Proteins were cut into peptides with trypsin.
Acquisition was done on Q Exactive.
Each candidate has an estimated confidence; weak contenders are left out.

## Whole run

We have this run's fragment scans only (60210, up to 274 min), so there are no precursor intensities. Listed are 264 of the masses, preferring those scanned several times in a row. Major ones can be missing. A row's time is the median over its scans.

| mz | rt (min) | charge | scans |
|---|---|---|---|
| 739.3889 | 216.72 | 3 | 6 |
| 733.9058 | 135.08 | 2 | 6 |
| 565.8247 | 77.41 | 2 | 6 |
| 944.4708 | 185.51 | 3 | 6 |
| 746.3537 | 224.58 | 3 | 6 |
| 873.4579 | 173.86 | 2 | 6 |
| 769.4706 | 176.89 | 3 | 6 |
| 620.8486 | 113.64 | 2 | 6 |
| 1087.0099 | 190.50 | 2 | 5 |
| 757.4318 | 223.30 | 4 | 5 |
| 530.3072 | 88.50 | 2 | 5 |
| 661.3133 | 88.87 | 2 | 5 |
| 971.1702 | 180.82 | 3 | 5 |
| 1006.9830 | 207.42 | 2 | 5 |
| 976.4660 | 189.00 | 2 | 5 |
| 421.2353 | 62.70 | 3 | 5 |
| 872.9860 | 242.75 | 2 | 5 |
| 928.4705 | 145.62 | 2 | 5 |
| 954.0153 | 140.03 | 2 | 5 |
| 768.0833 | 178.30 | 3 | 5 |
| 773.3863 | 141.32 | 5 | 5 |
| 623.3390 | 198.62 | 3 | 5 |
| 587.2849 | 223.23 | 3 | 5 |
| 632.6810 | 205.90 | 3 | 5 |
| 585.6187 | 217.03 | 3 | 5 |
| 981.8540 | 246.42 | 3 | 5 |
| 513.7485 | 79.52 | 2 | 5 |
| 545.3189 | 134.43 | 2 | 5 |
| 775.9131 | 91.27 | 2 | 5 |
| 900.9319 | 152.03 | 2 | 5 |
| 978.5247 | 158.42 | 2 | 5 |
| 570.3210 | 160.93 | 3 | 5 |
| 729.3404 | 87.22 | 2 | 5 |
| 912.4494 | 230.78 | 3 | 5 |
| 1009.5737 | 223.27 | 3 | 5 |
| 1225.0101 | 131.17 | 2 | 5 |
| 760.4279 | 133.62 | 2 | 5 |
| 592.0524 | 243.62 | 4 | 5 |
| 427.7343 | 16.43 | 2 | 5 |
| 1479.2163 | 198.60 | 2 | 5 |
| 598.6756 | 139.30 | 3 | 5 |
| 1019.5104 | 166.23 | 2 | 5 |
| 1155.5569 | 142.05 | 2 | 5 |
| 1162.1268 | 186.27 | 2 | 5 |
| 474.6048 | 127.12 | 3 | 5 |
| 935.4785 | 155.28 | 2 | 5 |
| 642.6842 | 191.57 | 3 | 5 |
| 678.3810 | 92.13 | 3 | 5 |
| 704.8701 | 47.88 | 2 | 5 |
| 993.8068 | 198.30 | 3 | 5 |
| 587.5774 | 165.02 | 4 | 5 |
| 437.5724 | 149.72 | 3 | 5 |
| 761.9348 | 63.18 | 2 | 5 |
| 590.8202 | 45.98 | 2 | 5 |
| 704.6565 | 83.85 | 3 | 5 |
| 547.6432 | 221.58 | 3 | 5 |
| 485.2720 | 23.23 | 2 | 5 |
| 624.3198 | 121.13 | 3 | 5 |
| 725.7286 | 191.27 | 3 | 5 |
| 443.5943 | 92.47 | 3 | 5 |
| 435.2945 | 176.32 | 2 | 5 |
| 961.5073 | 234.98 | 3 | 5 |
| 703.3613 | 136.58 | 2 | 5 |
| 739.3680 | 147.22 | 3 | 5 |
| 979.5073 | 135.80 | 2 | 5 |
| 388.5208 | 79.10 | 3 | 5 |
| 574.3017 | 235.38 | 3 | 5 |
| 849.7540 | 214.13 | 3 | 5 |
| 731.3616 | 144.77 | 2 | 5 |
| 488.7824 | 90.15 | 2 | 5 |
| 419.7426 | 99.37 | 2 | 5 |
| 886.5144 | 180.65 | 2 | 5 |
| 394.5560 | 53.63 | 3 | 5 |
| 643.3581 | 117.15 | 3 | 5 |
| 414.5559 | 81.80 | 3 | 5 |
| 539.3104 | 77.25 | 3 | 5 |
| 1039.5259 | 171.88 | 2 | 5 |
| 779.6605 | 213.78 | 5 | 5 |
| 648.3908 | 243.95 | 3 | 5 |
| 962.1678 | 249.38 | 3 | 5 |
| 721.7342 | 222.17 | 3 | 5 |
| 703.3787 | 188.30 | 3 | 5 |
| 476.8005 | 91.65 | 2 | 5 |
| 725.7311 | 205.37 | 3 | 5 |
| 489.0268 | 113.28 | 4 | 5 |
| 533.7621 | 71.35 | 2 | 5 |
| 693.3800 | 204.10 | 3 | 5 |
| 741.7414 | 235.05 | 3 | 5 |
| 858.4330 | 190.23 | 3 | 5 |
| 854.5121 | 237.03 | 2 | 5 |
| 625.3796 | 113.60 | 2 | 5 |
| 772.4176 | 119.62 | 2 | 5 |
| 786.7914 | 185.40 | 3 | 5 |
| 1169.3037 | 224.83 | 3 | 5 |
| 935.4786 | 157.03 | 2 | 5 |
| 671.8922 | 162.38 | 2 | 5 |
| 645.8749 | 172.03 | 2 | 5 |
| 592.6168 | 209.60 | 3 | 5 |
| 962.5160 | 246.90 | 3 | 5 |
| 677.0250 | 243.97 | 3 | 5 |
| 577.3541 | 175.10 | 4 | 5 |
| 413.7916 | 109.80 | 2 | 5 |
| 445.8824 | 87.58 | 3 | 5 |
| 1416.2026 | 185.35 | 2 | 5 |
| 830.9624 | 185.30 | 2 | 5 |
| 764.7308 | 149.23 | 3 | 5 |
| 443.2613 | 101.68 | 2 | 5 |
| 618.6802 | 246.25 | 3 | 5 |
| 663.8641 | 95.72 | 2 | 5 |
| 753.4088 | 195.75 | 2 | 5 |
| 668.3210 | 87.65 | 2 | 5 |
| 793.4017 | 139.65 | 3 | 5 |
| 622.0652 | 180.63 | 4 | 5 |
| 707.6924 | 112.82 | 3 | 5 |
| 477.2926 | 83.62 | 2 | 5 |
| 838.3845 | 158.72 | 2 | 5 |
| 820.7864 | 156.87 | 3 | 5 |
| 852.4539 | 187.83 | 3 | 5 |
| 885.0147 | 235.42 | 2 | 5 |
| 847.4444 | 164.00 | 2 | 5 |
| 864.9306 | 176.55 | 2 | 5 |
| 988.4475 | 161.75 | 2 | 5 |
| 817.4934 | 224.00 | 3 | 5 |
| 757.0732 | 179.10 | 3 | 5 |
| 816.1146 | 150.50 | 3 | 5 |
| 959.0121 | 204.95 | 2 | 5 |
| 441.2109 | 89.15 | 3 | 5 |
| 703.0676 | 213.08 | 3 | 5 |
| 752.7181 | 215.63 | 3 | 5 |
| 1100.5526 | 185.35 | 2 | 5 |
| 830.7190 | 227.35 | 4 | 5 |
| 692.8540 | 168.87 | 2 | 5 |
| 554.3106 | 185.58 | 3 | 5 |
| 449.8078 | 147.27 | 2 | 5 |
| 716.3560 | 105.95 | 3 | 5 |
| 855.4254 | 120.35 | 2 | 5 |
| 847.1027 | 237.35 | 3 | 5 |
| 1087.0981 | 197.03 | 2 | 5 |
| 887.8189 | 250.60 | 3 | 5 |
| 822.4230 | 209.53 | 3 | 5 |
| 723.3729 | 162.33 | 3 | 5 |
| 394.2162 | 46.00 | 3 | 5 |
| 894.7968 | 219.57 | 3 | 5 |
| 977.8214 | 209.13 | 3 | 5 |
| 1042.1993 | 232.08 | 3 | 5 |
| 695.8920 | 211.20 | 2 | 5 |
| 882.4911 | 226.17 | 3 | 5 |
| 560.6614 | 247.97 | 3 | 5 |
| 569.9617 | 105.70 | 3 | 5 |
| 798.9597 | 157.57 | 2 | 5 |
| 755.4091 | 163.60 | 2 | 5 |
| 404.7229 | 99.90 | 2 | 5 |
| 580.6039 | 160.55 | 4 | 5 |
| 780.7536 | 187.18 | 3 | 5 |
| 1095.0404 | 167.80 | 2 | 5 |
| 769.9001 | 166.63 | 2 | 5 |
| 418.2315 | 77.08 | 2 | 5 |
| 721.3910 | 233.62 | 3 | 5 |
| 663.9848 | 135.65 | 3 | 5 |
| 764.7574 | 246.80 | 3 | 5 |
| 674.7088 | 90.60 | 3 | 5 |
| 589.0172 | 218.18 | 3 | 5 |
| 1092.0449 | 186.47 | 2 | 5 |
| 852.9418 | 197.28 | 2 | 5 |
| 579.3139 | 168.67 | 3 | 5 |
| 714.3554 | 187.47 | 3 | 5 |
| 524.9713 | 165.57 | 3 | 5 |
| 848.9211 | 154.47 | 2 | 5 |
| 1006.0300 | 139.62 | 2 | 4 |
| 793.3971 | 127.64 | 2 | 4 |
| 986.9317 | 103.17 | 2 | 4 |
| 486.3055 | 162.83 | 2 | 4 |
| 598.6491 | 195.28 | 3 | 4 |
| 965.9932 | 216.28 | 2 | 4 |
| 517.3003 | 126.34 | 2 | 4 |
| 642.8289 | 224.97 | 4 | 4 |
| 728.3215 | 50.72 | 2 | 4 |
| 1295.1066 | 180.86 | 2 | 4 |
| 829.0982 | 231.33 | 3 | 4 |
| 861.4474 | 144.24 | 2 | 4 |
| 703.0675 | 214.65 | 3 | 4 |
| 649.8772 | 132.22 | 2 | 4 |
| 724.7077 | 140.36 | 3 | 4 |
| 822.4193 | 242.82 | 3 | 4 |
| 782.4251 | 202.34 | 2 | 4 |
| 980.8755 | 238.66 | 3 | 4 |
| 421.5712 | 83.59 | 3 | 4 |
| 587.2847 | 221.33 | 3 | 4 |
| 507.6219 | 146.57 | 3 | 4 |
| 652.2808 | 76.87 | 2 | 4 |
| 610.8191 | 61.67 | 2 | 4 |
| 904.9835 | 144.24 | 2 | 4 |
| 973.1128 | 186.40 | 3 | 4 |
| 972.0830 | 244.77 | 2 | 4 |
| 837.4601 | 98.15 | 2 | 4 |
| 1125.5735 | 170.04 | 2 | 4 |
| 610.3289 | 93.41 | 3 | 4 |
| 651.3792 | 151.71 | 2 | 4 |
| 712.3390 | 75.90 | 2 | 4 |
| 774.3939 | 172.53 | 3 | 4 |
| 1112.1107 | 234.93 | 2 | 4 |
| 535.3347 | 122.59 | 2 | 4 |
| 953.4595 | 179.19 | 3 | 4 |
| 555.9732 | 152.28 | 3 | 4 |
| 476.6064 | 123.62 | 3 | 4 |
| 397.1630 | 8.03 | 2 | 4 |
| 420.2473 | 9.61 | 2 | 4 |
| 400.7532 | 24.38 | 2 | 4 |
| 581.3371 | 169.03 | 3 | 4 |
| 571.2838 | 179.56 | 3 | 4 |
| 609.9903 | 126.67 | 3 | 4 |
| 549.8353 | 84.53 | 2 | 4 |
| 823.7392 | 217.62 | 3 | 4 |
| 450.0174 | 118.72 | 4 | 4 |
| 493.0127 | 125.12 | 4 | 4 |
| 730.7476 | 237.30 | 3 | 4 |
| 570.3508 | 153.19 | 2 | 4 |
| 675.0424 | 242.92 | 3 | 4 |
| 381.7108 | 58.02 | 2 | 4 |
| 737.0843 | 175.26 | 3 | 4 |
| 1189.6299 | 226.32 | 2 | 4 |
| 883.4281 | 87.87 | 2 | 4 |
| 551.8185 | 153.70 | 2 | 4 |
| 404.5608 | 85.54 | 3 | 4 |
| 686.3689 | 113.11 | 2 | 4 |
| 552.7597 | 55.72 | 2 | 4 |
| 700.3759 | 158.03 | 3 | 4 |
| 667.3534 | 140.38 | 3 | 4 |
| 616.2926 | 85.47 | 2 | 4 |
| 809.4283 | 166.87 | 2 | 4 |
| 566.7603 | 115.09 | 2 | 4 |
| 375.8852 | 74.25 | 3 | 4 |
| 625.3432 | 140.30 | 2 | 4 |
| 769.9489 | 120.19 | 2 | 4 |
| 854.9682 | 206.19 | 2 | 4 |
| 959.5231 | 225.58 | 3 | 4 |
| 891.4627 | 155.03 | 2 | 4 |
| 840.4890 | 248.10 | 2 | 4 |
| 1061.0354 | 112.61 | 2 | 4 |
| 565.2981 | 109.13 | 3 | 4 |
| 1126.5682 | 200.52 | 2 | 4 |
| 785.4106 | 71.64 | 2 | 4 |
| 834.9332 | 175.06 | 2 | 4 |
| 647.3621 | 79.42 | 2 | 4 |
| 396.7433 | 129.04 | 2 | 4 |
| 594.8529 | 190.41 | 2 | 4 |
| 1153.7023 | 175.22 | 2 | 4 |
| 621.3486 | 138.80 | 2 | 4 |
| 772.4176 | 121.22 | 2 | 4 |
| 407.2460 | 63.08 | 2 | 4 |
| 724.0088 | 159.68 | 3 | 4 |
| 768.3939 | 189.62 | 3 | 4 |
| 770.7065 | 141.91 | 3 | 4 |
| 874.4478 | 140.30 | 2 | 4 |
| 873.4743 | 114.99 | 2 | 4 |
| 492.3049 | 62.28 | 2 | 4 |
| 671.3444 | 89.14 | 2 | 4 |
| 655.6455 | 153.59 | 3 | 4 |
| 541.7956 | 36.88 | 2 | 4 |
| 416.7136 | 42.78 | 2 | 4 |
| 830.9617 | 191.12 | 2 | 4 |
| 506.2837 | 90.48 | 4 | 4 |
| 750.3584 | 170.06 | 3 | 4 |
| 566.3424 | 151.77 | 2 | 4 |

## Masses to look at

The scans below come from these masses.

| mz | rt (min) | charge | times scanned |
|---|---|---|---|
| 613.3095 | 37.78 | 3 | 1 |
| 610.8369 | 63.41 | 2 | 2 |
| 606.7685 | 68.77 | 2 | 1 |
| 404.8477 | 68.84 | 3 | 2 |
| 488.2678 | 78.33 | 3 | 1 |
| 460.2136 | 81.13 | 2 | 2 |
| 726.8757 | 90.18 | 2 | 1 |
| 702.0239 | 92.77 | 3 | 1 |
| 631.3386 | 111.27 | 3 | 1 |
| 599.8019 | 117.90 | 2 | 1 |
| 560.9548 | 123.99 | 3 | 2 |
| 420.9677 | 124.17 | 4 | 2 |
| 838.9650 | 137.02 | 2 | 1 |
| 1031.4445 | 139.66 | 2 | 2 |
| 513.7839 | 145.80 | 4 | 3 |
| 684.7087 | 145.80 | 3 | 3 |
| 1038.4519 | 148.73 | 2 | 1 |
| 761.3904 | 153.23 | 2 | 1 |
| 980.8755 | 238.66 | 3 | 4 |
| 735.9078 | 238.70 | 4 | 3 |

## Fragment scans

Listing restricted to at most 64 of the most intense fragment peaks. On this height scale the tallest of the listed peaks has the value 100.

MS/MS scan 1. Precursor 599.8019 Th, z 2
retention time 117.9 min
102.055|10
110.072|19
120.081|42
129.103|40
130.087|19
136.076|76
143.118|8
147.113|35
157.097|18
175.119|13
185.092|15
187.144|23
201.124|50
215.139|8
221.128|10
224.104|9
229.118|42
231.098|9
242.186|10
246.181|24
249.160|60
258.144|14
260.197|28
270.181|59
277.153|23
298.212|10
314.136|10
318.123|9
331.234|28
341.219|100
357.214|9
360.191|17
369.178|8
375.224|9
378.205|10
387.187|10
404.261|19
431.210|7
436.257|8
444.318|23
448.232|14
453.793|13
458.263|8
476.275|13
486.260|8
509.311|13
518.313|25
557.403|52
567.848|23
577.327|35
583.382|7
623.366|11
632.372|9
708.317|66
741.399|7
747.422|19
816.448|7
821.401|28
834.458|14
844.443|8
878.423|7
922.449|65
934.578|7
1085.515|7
Explained peaks: 175.119 y1 +R | 448.232 y3 +IC(cam) | 708.317 y5 +ME | 821.401 y6 +I | 922.449 y7 +T | 1085.515 y8 +Y | 277.153 b2 +LY | 378.205 b3 +T | 318.123 y2-NH3 | 431.210 y3-NH3 | 360.191 b3-H2O | 249.160 a2 | 102.055 immonium E | 136.076 immonium Y
Possible identities:
  LYTIMEIC(cam)R | near certain, 99%

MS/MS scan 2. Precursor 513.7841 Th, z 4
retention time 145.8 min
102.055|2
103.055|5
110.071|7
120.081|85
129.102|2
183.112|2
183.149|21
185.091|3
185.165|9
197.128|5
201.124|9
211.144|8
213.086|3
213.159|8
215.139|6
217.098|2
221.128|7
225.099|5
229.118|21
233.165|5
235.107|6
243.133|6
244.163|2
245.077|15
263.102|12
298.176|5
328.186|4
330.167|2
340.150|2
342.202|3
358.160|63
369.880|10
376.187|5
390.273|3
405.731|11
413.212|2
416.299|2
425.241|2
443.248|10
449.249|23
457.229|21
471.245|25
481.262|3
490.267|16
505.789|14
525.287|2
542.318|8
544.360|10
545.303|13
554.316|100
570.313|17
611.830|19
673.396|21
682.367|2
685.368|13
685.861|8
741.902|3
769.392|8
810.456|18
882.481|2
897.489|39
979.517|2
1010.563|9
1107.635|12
Explained peaks: 416.299 y3 +LRK | 544.360 y4 +Q | 673.396 y5 +E | 810.456 y6 +H | 405.731 y6++ | 897.489 y7 +S | 449.249 y7++ | 1010.563 y8 +L | 505.789 y8++ | 1107.635 y9 +P | 554.316 y9++ | 369.880 y9+++ | 611.830 y10++ +D | 685.368 y11++ +F | 741.902 y12++ +I | 229.118 b2 +LD | 358.160 b3 +E | 471.245 b4 +I | 570.313 b5 +V | 129.102 y1-H2O | 340.150 b3-H2O | 201.124 a2 | 330.167 a3 | 443.248 a4 | 542.318 a5 | 183.149 internal-PL-CO | 185.091 internal-DP-CO | 185.165 internal-IV-CO | 211.144 internal-PL | 213.086 internal-DP | 213.159 internal-IV | 215.139 internal-EI-CO | 225.099 internal-SH | 235.107 internal-FD-CO | 243.133 internal-EI | 245.077 internal-DE | 263.102 internal-FD | 298.176 internal-PLS | 342.202 internal-EIV | 376.187 internal-IFD | 457.229 internal-DEIV | 102.055 immonium E | 110.071 immonium H | 120.081 immonium F
Possible identities:
  LDEIVIFDPLSHEQLRK | near certain, 99%

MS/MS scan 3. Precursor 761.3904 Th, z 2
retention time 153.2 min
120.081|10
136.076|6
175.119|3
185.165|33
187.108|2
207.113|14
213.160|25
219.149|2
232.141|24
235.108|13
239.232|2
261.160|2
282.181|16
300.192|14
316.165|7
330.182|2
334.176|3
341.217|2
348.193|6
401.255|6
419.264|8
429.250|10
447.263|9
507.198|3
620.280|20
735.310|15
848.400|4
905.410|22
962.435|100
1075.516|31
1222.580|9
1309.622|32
Explained peaks: 175.119 y1 +R | 232.141 y2 +G | 507.198 y4 +C(cam)D | 620.280 y5 +L | 735.310 y6 +D | 848.400 y7 +I | 905.410 y8 +G | 962.435 y9 +G | 1075.516 y10 +L | 1222.580 y11 +F | 1309.622 y12 +S | 213.160 b2 +IV | 300.192 b3 +S | 447.263 b4 +F | 282.181 b3-H2O | 429.250 b4-H2O | 185.165 a2 | 419.264 a4 | 187.108 internal-VS | 207.113 internal-SF-CO | 235.108 internal-SF | 261.160 internal-FL | 316.165 internal-VSF-H2O | 330.182 internal-SFL-H2O | 334.176 internal-VSF | 341.217 internal-LGGI | 348.193 internal-SFL | 120.081 immonium F
Possible identities:
  IVSFLGGIDLC(cam)DGR | toss-up, 50%
  LVSFLGGIDLC(cam)DGR | toss-up, 45%

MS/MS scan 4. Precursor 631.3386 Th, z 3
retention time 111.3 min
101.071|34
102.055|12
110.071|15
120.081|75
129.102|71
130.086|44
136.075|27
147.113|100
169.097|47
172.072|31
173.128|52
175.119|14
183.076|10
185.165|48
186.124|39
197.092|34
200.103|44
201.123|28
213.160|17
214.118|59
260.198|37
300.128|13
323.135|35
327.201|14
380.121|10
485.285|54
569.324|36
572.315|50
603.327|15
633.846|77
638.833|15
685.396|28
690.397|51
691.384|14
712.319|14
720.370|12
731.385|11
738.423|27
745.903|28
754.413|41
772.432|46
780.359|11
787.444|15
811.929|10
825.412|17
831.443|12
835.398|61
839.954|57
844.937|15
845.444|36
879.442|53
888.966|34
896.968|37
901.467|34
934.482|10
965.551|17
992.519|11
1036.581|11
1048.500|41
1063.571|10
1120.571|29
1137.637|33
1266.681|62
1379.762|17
Explained peaks: 147.113 y1 +K | 260.198 y2 +I | 738.423 y6 | 965.551 y8 +AR | 1036.581 y9 +A | 1137.637 y10 +T | 569.324 y10++ | 1266.681 y11 +E | 633.846 y11++ | 1379.762 y12 +I | 690.397 y12++ | 754.413 y13++ +Q | 839.954 y15++ +GN | 896.968 y16++ +N | 214.118 b2 +VN | 129.102 y1-H2O | 130.086 y1-NH3 | 745.903 y13-NH3++ | 831.443 y15-NH3++ | 197.092 b2-NH3 | 186.124 a2 | 172.072 internal-NG | 300.128 internal-GNQ | 101.071 immonium Q | 102.055 immonium E | 120.081 immonium F | 136.075 immonium Y
Possible identities:
  VNGNQIETAARPYAFIK | near certain, 99%

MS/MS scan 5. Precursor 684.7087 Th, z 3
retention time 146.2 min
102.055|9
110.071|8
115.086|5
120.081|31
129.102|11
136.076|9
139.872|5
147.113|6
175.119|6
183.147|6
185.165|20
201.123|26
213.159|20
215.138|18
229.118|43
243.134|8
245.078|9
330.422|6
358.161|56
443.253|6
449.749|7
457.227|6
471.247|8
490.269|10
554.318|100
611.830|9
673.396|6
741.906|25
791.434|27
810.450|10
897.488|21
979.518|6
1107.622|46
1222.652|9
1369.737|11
The same neutral mass as scan 2, in a different charge state and at about the same time. Recurring here: scan 2's b4, y5, y6, y7, y9, y9++, y10++ and y12++.
Explained peaks: 147.113 y1 +K | 673.396 y5 | 810.450 y6 +H | 897.488 y7 +S | 1107.622 y9 +PL | 554.318 y9++ | 1222.652 y10 +D | 611.830 y10++ | 741.906 y12++ +IF | 791.434 y13++ +V | 229.118 b2 +LD | 358.161 b3 +E | 471.247 b4 +I | 129.102 y1-H2O | 201.123 a2 | 443.253 a4 | 185.165 internal-IV-CO | 213.159 internal-IV | 215.138 internal-EI-CO | 243.134 internal-EI | 245.078 internal-DE | 457.227 internal-DEIV | 102.055 immonium E | 110.071 immonium H | 120.081 immonium F
Possible identities:
  LDEIVIFDPLSHEQLRK | near certain, 99%

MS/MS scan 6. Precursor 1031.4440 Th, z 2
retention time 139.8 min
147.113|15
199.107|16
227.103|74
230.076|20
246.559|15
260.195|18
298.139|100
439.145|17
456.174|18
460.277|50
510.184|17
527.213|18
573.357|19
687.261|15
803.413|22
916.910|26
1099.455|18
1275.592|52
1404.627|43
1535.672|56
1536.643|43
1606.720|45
Explained peaks: 147.113 y1 +K | 260.195 y2 +I | 460.277 y4 +AE | 573.357 y5 +I | 803.413 y7 +DD | 1275.592 y11 | 1404.627 y12 +E | 1535.672 y13 +M | 1606.720 y14 +A | 916.910 y16++ +PE | 230.076 b2 +DN | 456.174 b4 +PE | 527.213 b5 +A | 439.145 b4-NH3 | 510.184 b5-NH3 | 199.107 internal-PE-CO | 227.103 internal-PE | 298.139 internal-PEA | 687.261 internal-PEAMEE
Possible identities:
  DNPEAMEEDEVDDIAEIK | near certain, 99%

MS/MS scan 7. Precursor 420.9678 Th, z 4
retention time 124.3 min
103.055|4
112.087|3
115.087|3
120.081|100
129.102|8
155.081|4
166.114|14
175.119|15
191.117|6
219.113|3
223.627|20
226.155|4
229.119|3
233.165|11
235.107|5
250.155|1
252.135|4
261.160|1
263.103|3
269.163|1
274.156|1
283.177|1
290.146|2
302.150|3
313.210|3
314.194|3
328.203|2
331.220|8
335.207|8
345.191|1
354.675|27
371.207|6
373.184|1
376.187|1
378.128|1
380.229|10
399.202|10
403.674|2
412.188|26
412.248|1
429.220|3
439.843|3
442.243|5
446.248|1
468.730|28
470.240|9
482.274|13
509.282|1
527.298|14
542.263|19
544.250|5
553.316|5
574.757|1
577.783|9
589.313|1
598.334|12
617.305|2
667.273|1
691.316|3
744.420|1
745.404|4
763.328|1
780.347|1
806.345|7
Explained peaks: 175.119 y1 +R | 331.220 y2 +R | 166.114 y2++ | 446.248 y3 +D | 223.627 y3++ | 354.675 y5++ +FD | 412.188 y6++ +D | 468.730 y7++ +I | 542.263 y8++ +F | 577.783 y9++ +A | 226.155 b2 +KP | 380.229 b4 +PG | 527.298 b5 +F | 598.334 b6 +A | 745.404 b7 +F | 313.210 y2-H2O | 314.194 y2-NH3 | 429.220 y3-NH3 | 544.250 y4-NH3 | 691.316 y5-NH3 | 806.345 y6-NH3 | 403.674 y6-NH3++ | 509.282 b5-H2O | 155.081 internal-PG | 191.117 internal-FA-CO | 219.113 internal-FA | 229.119 internal-ID | 233.165 internal-FI-CO | 235.107 internal-DF-CO | 252.135 internal-PPG | 261.160 internal-FI | 263.103 internal-DF | 302.150 internal-PGF | 373.184 internal-PGFA | 376.187 internal-FID | 378.128 internal-DFD | 399.202 internal-PPGF | 470.240 internal-PPGFA | 617.305 internal-PPGFAF | 112.087 immonium R-NH3 | 120.081 immonium F
Possible identities:
  KPPGFAFIDFDDRR | near certain, 99%

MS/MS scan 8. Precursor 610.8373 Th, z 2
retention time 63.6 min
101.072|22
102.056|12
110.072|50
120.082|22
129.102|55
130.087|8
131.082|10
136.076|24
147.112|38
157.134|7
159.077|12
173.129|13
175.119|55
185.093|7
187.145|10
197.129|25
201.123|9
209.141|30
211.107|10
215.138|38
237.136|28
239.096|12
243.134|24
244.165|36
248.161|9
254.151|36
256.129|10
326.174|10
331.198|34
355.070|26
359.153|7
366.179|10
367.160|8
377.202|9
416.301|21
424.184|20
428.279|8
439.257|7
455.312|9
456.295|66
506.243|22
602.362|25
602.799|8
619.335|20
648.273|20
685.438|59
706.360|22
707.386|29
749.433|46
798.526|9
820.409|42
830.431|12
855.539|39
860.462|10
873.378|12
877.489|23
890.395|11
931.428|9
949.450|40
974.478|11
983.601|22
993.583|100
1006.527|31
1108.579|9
Explained peaks: 175.119 y1 +R | 416.301 y3 +LK | 602.362 y5 +AD | 749.433 y6 +F | 877.489 y7 +Q | 1006.527 y8 +E | 215.138 b2 +IT | 860.462 y7-NH3 | 197.129 b2-H2O | 326.174 b3-H2O | 187.145 a2 | 101.072 immonium Q | 102.056 immonium E | 120.082 immonium F
Possible identities:
  ITEQFADLKR | near certain, 99%

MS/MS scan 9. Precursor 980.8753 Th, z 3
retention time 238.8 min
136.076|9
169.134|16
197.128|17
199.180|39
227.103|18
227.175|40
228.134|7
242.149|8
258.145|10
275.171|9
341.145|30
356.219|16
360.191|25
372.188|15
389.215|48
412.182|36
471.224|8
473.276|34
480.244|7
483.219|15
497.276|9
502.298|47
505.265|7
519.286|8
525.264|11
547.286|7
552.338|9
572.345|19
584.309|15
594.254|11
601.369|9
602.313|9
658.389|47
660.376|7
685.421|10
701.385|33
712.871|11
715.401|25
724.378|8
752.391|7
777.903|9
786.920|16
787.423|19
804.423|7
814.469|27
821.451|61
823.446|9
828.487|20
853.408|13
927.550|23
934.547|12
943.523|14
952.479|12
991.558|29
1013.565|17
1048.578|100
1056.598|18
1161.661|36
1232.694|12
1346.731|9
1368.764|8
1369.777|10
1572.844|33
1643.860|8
Explained peaks: 275.171 y2 +QK | 389.215 y3 +N | 502.298 y4 +L | 601.369 y5 +V | 658.389 y6 +G | 821.451 y7 +Y | 934.547 y8 +I | 991.558 y9 +G | 1048.578 y10 +G | 1161.661 y11 +L | 1232.694 y12 +A | 1346.731 y13 +N | 1572.844 y15 +PE | 786.920 y15++ | 1643.860 y16 +A | 227.175 b2 +LL | 356.219 b3 +E | 552.338 b5 +PV | 715.401 b6 +Y | 828.487 b7 +L | 927.550 b8 +V | 1056.598 b9 +E | 1368.764 b12 +IQA | 258.145 y2-NH3 | 372.188 y3-NH3 | 804.423 y7-NH3 | 199.180 a2 | 169.134 internal-PV-CO | 197.128 internal-PV | 227.103 internal-EP | 228.134 internal-LN | 242.149 internal-IQ | 341.145 internal-PEN | 360.191 internal-PVY | 412.182 internal-APEN | 473.276 internal-PVYL | 505.265 internal-YLVE | 525.264 internal-PENAL | 572.345 internal-PVYLV | 701.385 internal-PVYLVE | 136.076 immonium Y | 787.423 y15++ M+1 | 1369.777 b12 M+1
Possible identities:
  LLEPVYLVEIQAPENALGGIYGVLNQK | near certain, 99%

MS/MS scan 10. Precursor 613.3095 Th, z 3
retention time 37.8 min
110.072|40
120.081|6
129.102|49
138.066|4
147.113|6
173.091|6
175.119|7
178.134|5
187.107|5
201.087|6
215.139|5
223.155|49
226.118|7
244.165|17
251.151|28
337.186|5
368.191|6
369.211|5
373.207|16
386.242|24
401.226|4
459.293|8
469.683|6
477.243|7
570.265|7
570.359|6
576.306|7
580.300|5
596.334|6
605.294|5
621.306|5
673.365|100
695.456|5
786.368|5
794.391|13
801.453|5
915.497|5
Explained peaks: 175.119 y1 +R | 477.243 y4 +TNS | 576.306 y5 +V | 673.365 y6 +P | 337.186 y6++ | 801.453 y7 +K | 401.226 y7++ | 915.497 y8 +N | 794.391 y14++ | 251.151 b2 +HI | 580.300 b5 +TLD | 621.306 y11-NH3++ | 223.155 a2 | 215.139 internal-IT | 110.072 immonium H
Possible identities:
  HITLDNNDNKPVTNSR | near certain, 99%

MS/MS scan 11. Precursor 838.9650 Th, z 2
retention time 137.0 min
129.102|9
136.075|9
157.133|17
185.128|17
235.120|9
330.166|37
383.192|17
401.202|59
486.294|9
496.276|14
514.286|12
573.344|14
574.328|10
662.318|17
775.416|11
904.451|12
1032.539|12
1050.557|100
Explained peaks: 1050.557 y9 | 185.128 b2 +AI | 401.202 b4 +SE | 514.286 b5 +L | 129.102 y1-H2O | 1032.539 y9-H2O | 383.192 b4-H2O | 496.276 b5-H2O | 157.133 a2 | 486.294 a5 | 235.120 internal-PH | 330.166 internal-ISE
Possible identities:
  AISELIPHEIANIEK | very likely, 90%

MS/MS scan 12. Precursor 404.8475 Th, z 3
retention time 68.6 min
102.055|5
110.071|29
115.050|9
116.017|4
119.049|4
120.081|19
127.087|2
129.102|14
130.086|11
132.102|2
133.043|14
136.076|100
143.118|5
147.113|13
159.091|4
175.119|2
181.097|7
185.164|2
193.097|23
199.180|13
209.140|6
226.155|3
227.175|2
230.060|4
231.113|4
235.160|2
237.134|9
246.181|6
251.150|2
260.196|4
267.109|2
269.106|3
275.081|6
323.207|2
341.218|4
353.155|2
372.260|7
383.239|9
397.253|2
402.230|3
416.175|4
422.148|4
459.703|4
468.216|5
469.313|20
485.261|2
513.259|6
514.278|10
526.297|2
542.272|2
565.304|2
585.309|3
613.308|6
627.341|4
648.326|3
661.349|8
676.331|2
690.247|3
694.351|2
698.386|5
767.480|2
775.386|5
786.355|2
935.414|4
Explained peaks: 147.113 y1 +K | 246.181 y2 +V | 383.239 y3 +H | 514.278 y4 +M | 661.349 y5 +F | 775.386 y6 +N | 935.414 y7 +C(cam) | 468.216 y7++ | 115.050 b2 +GG | 129.102 y1-H2O | 130.086 y1-NH3 | 459.703 y7-NH3++ | 209.140 internal-HV-CO | 237.134 internal-HV | 269.106 internal-MH | 275.081 internal-C(cam)N | 416.175 internal-FMH | 422.148 internal-C(cam)NF | 110.071 immonium H | 120.081 immonium F | 133.043 immonium C(cam) | 136.076 immonium Y
Possible identities:
  GGYC(cam)NFMHVK | near certain, 99%

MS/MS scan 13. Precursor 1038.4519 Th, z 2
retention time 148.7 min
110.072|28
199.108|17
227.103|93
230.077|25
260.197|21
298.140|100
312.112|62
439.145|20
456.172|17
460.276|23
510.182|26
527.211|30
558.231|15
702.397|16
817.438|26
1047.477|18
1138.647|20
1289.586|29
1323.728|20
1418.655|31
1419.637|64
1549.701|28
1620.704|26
Explained peaks: no ion series assigned
Possible identities: unidentified

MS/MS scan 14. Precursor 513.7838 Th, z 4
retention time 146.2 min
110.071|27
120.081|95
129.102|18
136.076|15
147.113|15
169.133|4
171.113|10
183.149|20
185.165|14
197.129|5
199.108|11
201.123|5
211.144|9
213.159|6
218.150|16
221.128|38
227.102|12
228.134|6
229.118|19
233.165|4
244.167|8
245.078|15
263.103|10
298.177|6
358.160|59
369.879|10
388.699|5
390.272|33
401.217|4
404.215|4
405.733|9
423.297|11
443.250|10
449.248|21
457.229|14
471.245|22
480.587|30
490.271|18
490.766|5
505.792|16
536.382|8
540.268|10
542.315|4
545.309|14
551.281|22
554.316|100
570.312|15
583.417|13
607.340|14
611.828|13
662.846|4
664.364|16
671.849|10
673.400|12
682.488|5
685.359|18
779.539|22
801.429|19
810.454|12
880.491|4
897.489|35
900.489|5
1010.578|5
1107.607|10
Same precursor as scan 2 and at about the same time. Shared peaks include that scan's y7, y7++, y8, y8++, y9++, y9+++, y10++ and y11++.
Explained peaks: 147.113 y1 +K | 673.400 y5 | 810.454 y6 +H | 405.733 y6++ | 897.489 y7 +S | 449.248 y7++ | 1010.578 y8 +L | 505.792 y8++ | 1107.607 y9 +P | 554.316 y9++ | 369.879 y9+++ | 611.828 y10++ +D | 685.359 y11++ +F | 229.118 b2 +LD | 358.160 b3 +E | 471.245 b4 +I | 570.312 b5 +V | 129.102 y1-H2O | 545.309 y9-H2O++ | 201.123 a2 | 443.250 a4 | 542.315 a5 | 183.149 internal-PL-CO | 185.165 internal-IV-CO | 211.144 internal-PL | 213.159 internal-IV | 245.078 internal-DE | 263.103 internal-FD | 298.177 internal-PLS | 457.229 internal-DEIV | 110.071 immonium H | 120.081 immonium F
Possible identities:
  LDEIVIFDPLSHEQLRK | near certain, 99%

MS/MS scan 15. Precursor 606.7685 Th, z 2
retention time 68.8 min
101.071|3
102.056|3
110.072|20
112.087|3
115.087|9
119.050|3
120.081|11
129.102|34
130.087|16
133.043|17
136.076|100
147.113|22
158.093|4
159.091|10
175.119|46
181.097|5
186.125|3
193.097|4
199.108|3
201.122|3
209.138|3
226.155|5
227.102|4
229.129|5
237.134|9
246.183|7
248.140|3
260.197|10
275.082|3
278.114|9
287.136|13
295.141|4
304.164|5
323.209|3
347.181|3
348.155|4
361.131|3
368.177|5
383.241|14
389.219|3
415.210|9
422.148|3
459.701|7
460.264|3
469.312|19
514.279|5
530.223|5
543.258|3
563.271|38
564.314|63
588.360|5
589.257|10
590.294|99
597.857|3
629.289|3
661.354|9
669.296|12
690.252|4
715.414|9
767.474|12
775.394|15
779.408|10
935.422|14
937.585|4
The same neutral mass as scan 12, at another charge and at about the same time. The peaks in common include scan 12's y1, y2, y3, y4, y5, y6 and y7.
Explained peaks: 147.113 y1 +K | 246.183 y2 +V | 383.241 y3 +H | 514.279 y4 +M | 661.354 y5 +F | 775.394 y6 +N | 935.422 y7 +C(cam) | 278.114 b3 +GGY | 129.102 y1-H2O | 130.087 y1-NH3 | 459.701 y7-NH3++ | 368.177 internal-MHV | 422.148 internal-C(cam)NF | 530.223 internal-NFMH | 110.072 immonium H | 120.081 immonium F | 133.043 immonium C(cam) | 136.076 immonium Y
Possible identities:
  GGYC(cam)NFMHVK | near certain, 99%

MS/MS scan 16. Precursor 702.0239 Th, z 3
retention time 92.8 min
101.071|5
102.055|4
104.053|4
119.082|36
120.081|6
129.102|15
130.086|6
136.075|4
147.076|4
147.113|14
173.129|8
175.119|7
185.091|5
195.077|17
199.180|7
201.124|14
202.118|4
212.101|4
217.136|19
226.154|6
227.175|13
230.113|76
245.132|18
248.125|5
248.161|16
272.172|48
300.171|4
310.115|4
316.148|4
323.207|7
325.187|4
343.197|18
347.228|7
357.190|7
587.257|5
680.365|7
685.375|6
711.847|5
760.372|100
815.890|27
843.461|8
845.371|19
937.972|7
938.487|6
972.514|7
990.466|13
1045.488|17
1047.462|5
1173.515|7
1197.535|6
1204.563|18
Explained peaks: 147.113 y1 +K | 248.161 y2 +T | 347.228 y3 +V | 680.365 y6 +GFE | 1197.535 y13 | 711.847 y15++ +PK | 760.372 y16++ +P | 937.972 y19++ +LLE | 230.113 b2 +TQ | 343.197 b3 +L | 129.102 y1-H2O | 130.086 y1-NH3 | 815.890 y17-H2O++ | 212.101 b2-H2O | 325.187 b3-H2O | 202.118 a2 | 173.129 internal-VT-CO | 199.180 internal-LL-CO | 201.124 internal-VT | 226.154 internal-PK | 227.175 internal-LL | 323.207 internal-PPK | 101.071 immonium Q | 102.055 immonium E | 120.081 immonium F
Possible identities:
  TQLLEPPKGSSGGGDGFEVTK | very likely, 90%

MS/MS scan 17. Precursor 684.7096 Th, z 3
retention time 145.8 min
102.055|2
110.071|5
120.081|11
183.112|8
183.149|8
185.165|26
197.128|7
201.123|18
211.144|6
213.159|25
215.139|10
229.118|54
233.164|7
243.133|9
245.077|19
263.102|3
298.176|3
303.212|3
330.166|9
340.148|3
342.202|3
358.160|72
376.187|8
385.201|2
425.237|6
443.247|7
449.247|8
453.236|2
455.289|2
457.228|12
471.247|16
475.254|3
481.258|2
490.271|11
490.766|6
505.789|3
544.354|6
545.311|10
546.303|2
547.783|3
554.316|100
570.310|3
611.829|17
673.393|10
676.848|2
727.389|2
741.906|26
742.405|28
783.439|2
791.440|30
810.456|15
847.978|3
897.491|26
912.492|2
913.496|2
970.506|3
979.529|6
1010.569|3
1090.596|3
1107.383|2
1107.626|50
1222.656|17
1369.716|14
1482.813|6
The same neutral mass as scan 2, in a different charge state and at about the same time. Recurring here: that scan's y7, y7++, y8, y8++, y9, y9++, y10++ and y12++.
Explained peaks: 303.212 y2 +RK | 544.354 y4 +QL | 673.393 y5 +E | 810.456 y6 +H | 897.491 y7 +S | 449.247 y7++ | 1010.569 y8 +L | 505.789 y8++ | 1107.626 y9 +P | 554.316 y9++ | 1222.656 y10 +D | 611.829 y10++ | 1369.716 y11 +F | 1482.813 y12 +I | 741.906 y12++ | 791.440 y13++ +V | 847.978 y14++ +I | 912.492 y15++ +E | 229.118 b2 +LD | 358.160 b3 +E | 471.247 b4 +I | 570.310 b5 +V | 1090.596 y9-NH3 | 545.311 y9-H2O++ | 676.848 y11-NH3++ | 340.148 b3-H2O | 453.236 b4-H2O | 201.123 a2 | 330.166 a3 | 443.247 a4 | 183.149 internal-PL-CO | 185.165 internal-IV-CO | 211.144 internal-PL | 213.159 internal-IV | 215.139 internal-EI-CO | 243.133 internal-EI | 245.077 internal-DE | 263.102 internal-FD | 298.176 internal-PLS | 342.202 internal-EIV | 376.187 internal-IFD | 455.289 internal-EIVI | 457.228 internal-DEIV | 475.254 internal-VIFD | 102.055 immonium E | 110.071 immonium H | 120.081 immonium F | 742.405 y12++ M+1
Possible identities:
  LDEIVIFDPLSHEQLRK | near certain, 99%

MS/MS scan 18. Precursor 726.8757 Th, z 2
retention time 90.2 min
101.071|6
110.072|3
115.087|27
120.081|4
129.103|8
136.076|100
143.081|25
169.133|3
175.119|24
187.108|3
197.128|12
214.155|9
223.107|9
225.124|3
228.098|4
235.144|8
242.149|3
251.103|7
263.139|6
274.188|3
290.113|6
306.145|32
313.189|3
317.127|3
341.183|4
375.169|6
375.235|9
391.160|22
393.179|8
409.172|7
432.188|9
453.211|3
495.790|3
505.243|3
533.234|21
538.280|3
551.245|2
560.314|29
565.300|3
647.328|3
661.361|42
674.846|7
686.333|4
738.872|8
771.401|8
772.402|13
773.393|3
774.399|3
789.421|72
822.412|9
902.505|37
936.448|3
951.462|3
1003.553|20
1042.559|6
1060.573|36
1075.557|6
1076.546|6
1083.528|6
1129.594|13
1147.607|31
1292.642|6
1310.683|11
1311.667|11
Explained peaks: 175.119 y1 +R | 274.188 y2 +V | 375.235 y3 +T | 560.314 y5 +GQ | 661.361 y6 +T | 789.421 y7 +Q | 902.505 y8 +I | 1003.553 y9 +T | 1060.573 y10 +G | 1147.607 y11 +S | 143.081 b1 +(carb)-V | 306.145 b2 +Y | 393.179 b3 +S | 551.245 b5 +GT | 772.402 y7-NH3 | 1042.559 y10-H2O | 1129.594 y11-H2O | 565.300 y11-H2O++ | 647.328 y12-NH3++ | 375.169 b3-H2O | 432.188 b4-H2O | 533.234 b5-H2O | 115.087 a1 | 214.155 internal-IQ-CO | 223.107 internal-YS-CO | 242.149 internal-IQ | 251.103 internal-YS | 409.172 internal-YSGT | 101.071 immonium Q | 136.076 immonium Y
Possible identities:
  (carb)-VYSGTIQTGQTVR | very likely, 90%

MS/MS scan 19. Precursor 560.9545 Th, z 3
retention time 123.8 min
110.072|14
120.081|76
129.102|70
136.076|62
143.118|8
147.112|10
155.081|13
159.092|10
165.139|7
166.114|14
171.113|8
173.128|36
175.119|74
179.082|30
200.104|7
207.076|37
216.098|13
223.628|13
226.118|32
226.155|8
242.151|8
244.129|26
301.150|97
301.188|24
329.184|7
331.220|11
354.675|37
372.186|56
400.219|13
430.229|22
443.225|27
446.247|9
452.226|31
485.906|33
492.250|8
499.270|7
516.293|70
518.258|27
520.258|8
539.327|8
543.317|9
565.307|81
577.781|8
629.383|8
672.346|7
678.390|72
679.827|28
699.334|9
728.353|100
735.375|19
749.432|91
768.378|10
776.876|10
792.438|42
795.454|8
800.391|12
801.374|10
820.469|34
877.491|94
Same neutral mass as scan 7, in a different charge state. Recurring here: that scan's b2, y1, y2, y2++, y3, y3++, y5++ and y9++.
Explained peaks: 175.119 y1 +R | 331.220 y2 +R | 166.114 y2++ | 446.247 y3 +D | 223.628 y3++ | 354.675 y5++ +FD | 577.781 y9++ | 679.827 y11++ +GF | 728.353 y12++ +P | 485.906 y12+++ | 776.876 y13++ +P | 518.258 y13+++ | 226.155 b2 +KP | 520.258 internal-PGFAF | 120.081 immonium F
Possible identities:
  KPPGFAFIDFDDRR | near certain, 99%

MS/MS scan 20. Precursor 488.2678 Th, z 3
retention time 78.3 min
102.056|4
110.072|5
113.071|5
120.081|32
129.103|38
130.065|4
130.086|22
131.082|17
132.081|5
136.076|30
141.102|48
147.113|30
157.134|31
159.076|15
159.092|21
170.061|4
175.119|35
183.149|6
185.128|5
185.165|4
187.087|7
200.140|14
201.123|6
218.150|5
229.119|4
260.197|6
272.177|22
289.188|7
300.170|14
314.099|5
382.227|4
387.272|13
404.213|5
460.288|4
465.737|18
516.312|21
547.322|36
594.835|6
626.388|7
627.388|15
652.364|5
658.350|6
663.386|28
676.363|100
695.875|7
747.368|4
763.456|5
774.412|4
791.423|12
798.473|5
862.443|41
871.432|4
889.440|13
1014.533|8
Explained peaks: 147.113 y1 +K | 218.150 y2 +A | 289.188 y3 +A | 404.213 y4 +D | 798.473 y8 | 695.875 y13++ | 159.076 b2 +AS | 129.103 y1-H2O | 130.086 y1-NH3 | 200.140 y2-H2O | 201.123 y2-NH3 | 131.082 a2 | 120.081 immonium F
Possible identities:
  ASDSFRPALIDAAK via the M+1 peak | very likely, 90%

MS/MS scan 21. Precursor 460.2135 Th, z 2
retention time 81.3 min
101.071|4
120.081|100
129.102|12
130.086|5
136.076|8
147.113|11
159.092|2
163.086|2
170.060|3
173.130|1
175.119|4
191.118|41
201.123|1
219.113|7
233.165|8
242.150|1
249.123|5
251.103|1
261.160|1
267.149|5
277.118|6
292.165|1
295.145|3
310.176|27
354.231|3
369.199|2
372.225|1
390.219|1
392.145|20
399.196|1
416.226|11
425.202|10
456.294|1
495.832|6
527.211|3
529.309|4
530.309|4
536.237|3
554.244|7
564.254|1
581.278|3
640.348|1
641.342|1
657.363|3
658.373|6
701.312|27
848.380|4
Explained peaks: 147.113 y1 +K | 310.176 y2 +Y | 425.202 y3 +D | 554.244 y4 +E | 701.312 y5 +F | 848.380 y6 +F | 219.113 b2 +AF | 129.102 y1-H2O | 130.086 y1-NH3 | 292.165 y2-H2O | 536.237 y4-H2O | 191.118 a2 | 249.123 internal-FE-CO | 267.149 internal-FF-CO | 277.118 internal-FE | 295.145 internal-FF | 392.145 internal-FED | 120.081 immonium F | 136.076 immonium Y
Possible identities:
  AFFEDYK | near certain, 99%

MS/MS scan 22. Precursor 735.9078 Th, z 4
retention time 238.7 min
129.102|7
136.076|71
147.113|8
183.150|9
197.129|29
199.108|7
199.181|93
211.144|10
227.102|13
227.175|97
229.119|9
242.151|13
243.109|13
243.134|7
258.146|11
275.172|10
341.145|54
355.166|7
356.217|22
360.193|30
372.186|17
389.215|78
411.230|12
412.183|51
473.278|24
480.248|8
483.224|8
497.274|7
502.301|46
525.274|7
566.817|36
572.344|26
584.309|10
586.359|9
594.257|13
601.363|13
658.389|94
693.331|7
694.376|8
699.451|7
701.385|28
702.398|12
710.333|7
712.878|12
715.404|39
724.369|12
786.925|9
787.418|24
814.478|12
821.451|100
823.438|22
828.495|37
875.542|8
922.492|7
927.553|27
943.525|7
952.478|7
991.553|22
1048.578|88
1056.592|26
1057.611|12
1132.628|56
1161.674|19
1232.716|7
The same neutral mass as scan 9, in a different charge state and at about the same time. Recurring here: that scan's y5, y6, y7, y9, y10, y11, y12 and y15++.
Explained peaks: 147.113 y1 +K | 275.172 y2 +Q | 389.215 y3 +N | 502.301 y4 +L | 601.363 y5 +V | 658.389 y6 +G | 821.451 y7 +Y | 411.230 y7++ | 991.553 y9 +GI | 1048.578 y10 +G | 1161.674 y11 +L | 1232.716 y12 +A | 786.925 y15++ +PEN | 227.175 b2 +LL | 356.217 b3 +E | 715.404 b6 +PVY | 828.495 b7 +L | 927.553 b8 +V | 1056.592 b9 +E | 129.102 y1-H2O | 258.146 y2-NH3 | 372.186 y3-NH3 | 199.181 a2 | 197.129 internal-PV | 199.108 internal-EP-CO | 227.102 internal-EP | 229.119 internal-VE | 242.151 internal-IQ | 243.109 internal-NQ | 243.134 internal-LE | 341.145 internal-PEN | 360.193 internal-PVY | 412.183 internal-APEN | 473.278 internal-PVYL | 572.344 internal-PVYLV | 701.385 internal-PVYLVE | 136.076 immonium Y
Possible identities:
  LLEPVYLVEIQAPENALGGIYGVLNQK | near certain, 99%

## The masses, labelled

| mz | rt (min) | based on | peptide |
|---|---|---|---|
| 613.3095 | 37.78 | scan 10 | HITLDNNDNKPVTNSR |
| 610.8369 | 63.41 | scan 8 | ITEQFADLKR |
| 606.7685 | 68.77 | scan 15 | GGYC(cam)NFMHVK |
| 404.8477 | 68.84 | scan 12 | GGYC(cam)NFMHVK |
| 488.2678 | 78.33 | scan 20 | ASDSFRPALIDAAK via the M+1 peak |
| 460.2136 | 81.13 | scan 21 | AFFEDYK |
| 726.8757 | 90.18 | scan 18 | (carb)-VYSGTIQTGQTVR |
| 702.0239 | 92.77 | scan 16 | TQLLEPPKGSSGGGDGFEVTK |
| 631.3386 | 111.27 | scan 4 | VNGNQIETAARPYAFIK |
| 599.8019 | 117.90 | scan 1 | LYTIMEIC(cam)R |
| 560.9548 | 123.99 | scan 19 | KPPGFAFIDFDDRR |
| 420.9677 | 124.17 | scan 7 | KPPGFAFIDFDDRR |
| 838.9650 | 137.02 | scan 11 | AISELIPHEIANIEK |
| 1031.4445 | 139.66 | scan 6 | DNPEAMEEDEVDDIAEIK |
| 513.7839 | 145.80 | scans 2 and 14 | LDEIVIFDPLSHEQLRK |
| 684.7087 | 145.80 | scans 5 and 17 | LDEIVIFDPLSHEQLRK |
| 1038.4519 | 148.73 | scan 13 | no label |
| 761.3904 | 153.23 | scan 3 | IVSFLGGIDLC(cam)DGR (I or L uncertain) |
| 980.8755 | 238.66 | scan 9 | LLEPVYLVEIQAPENALGGIYGVLNQK |
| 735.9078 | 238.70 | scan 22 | LLEPVYLVEIQAPENALGGIYGVLNQK |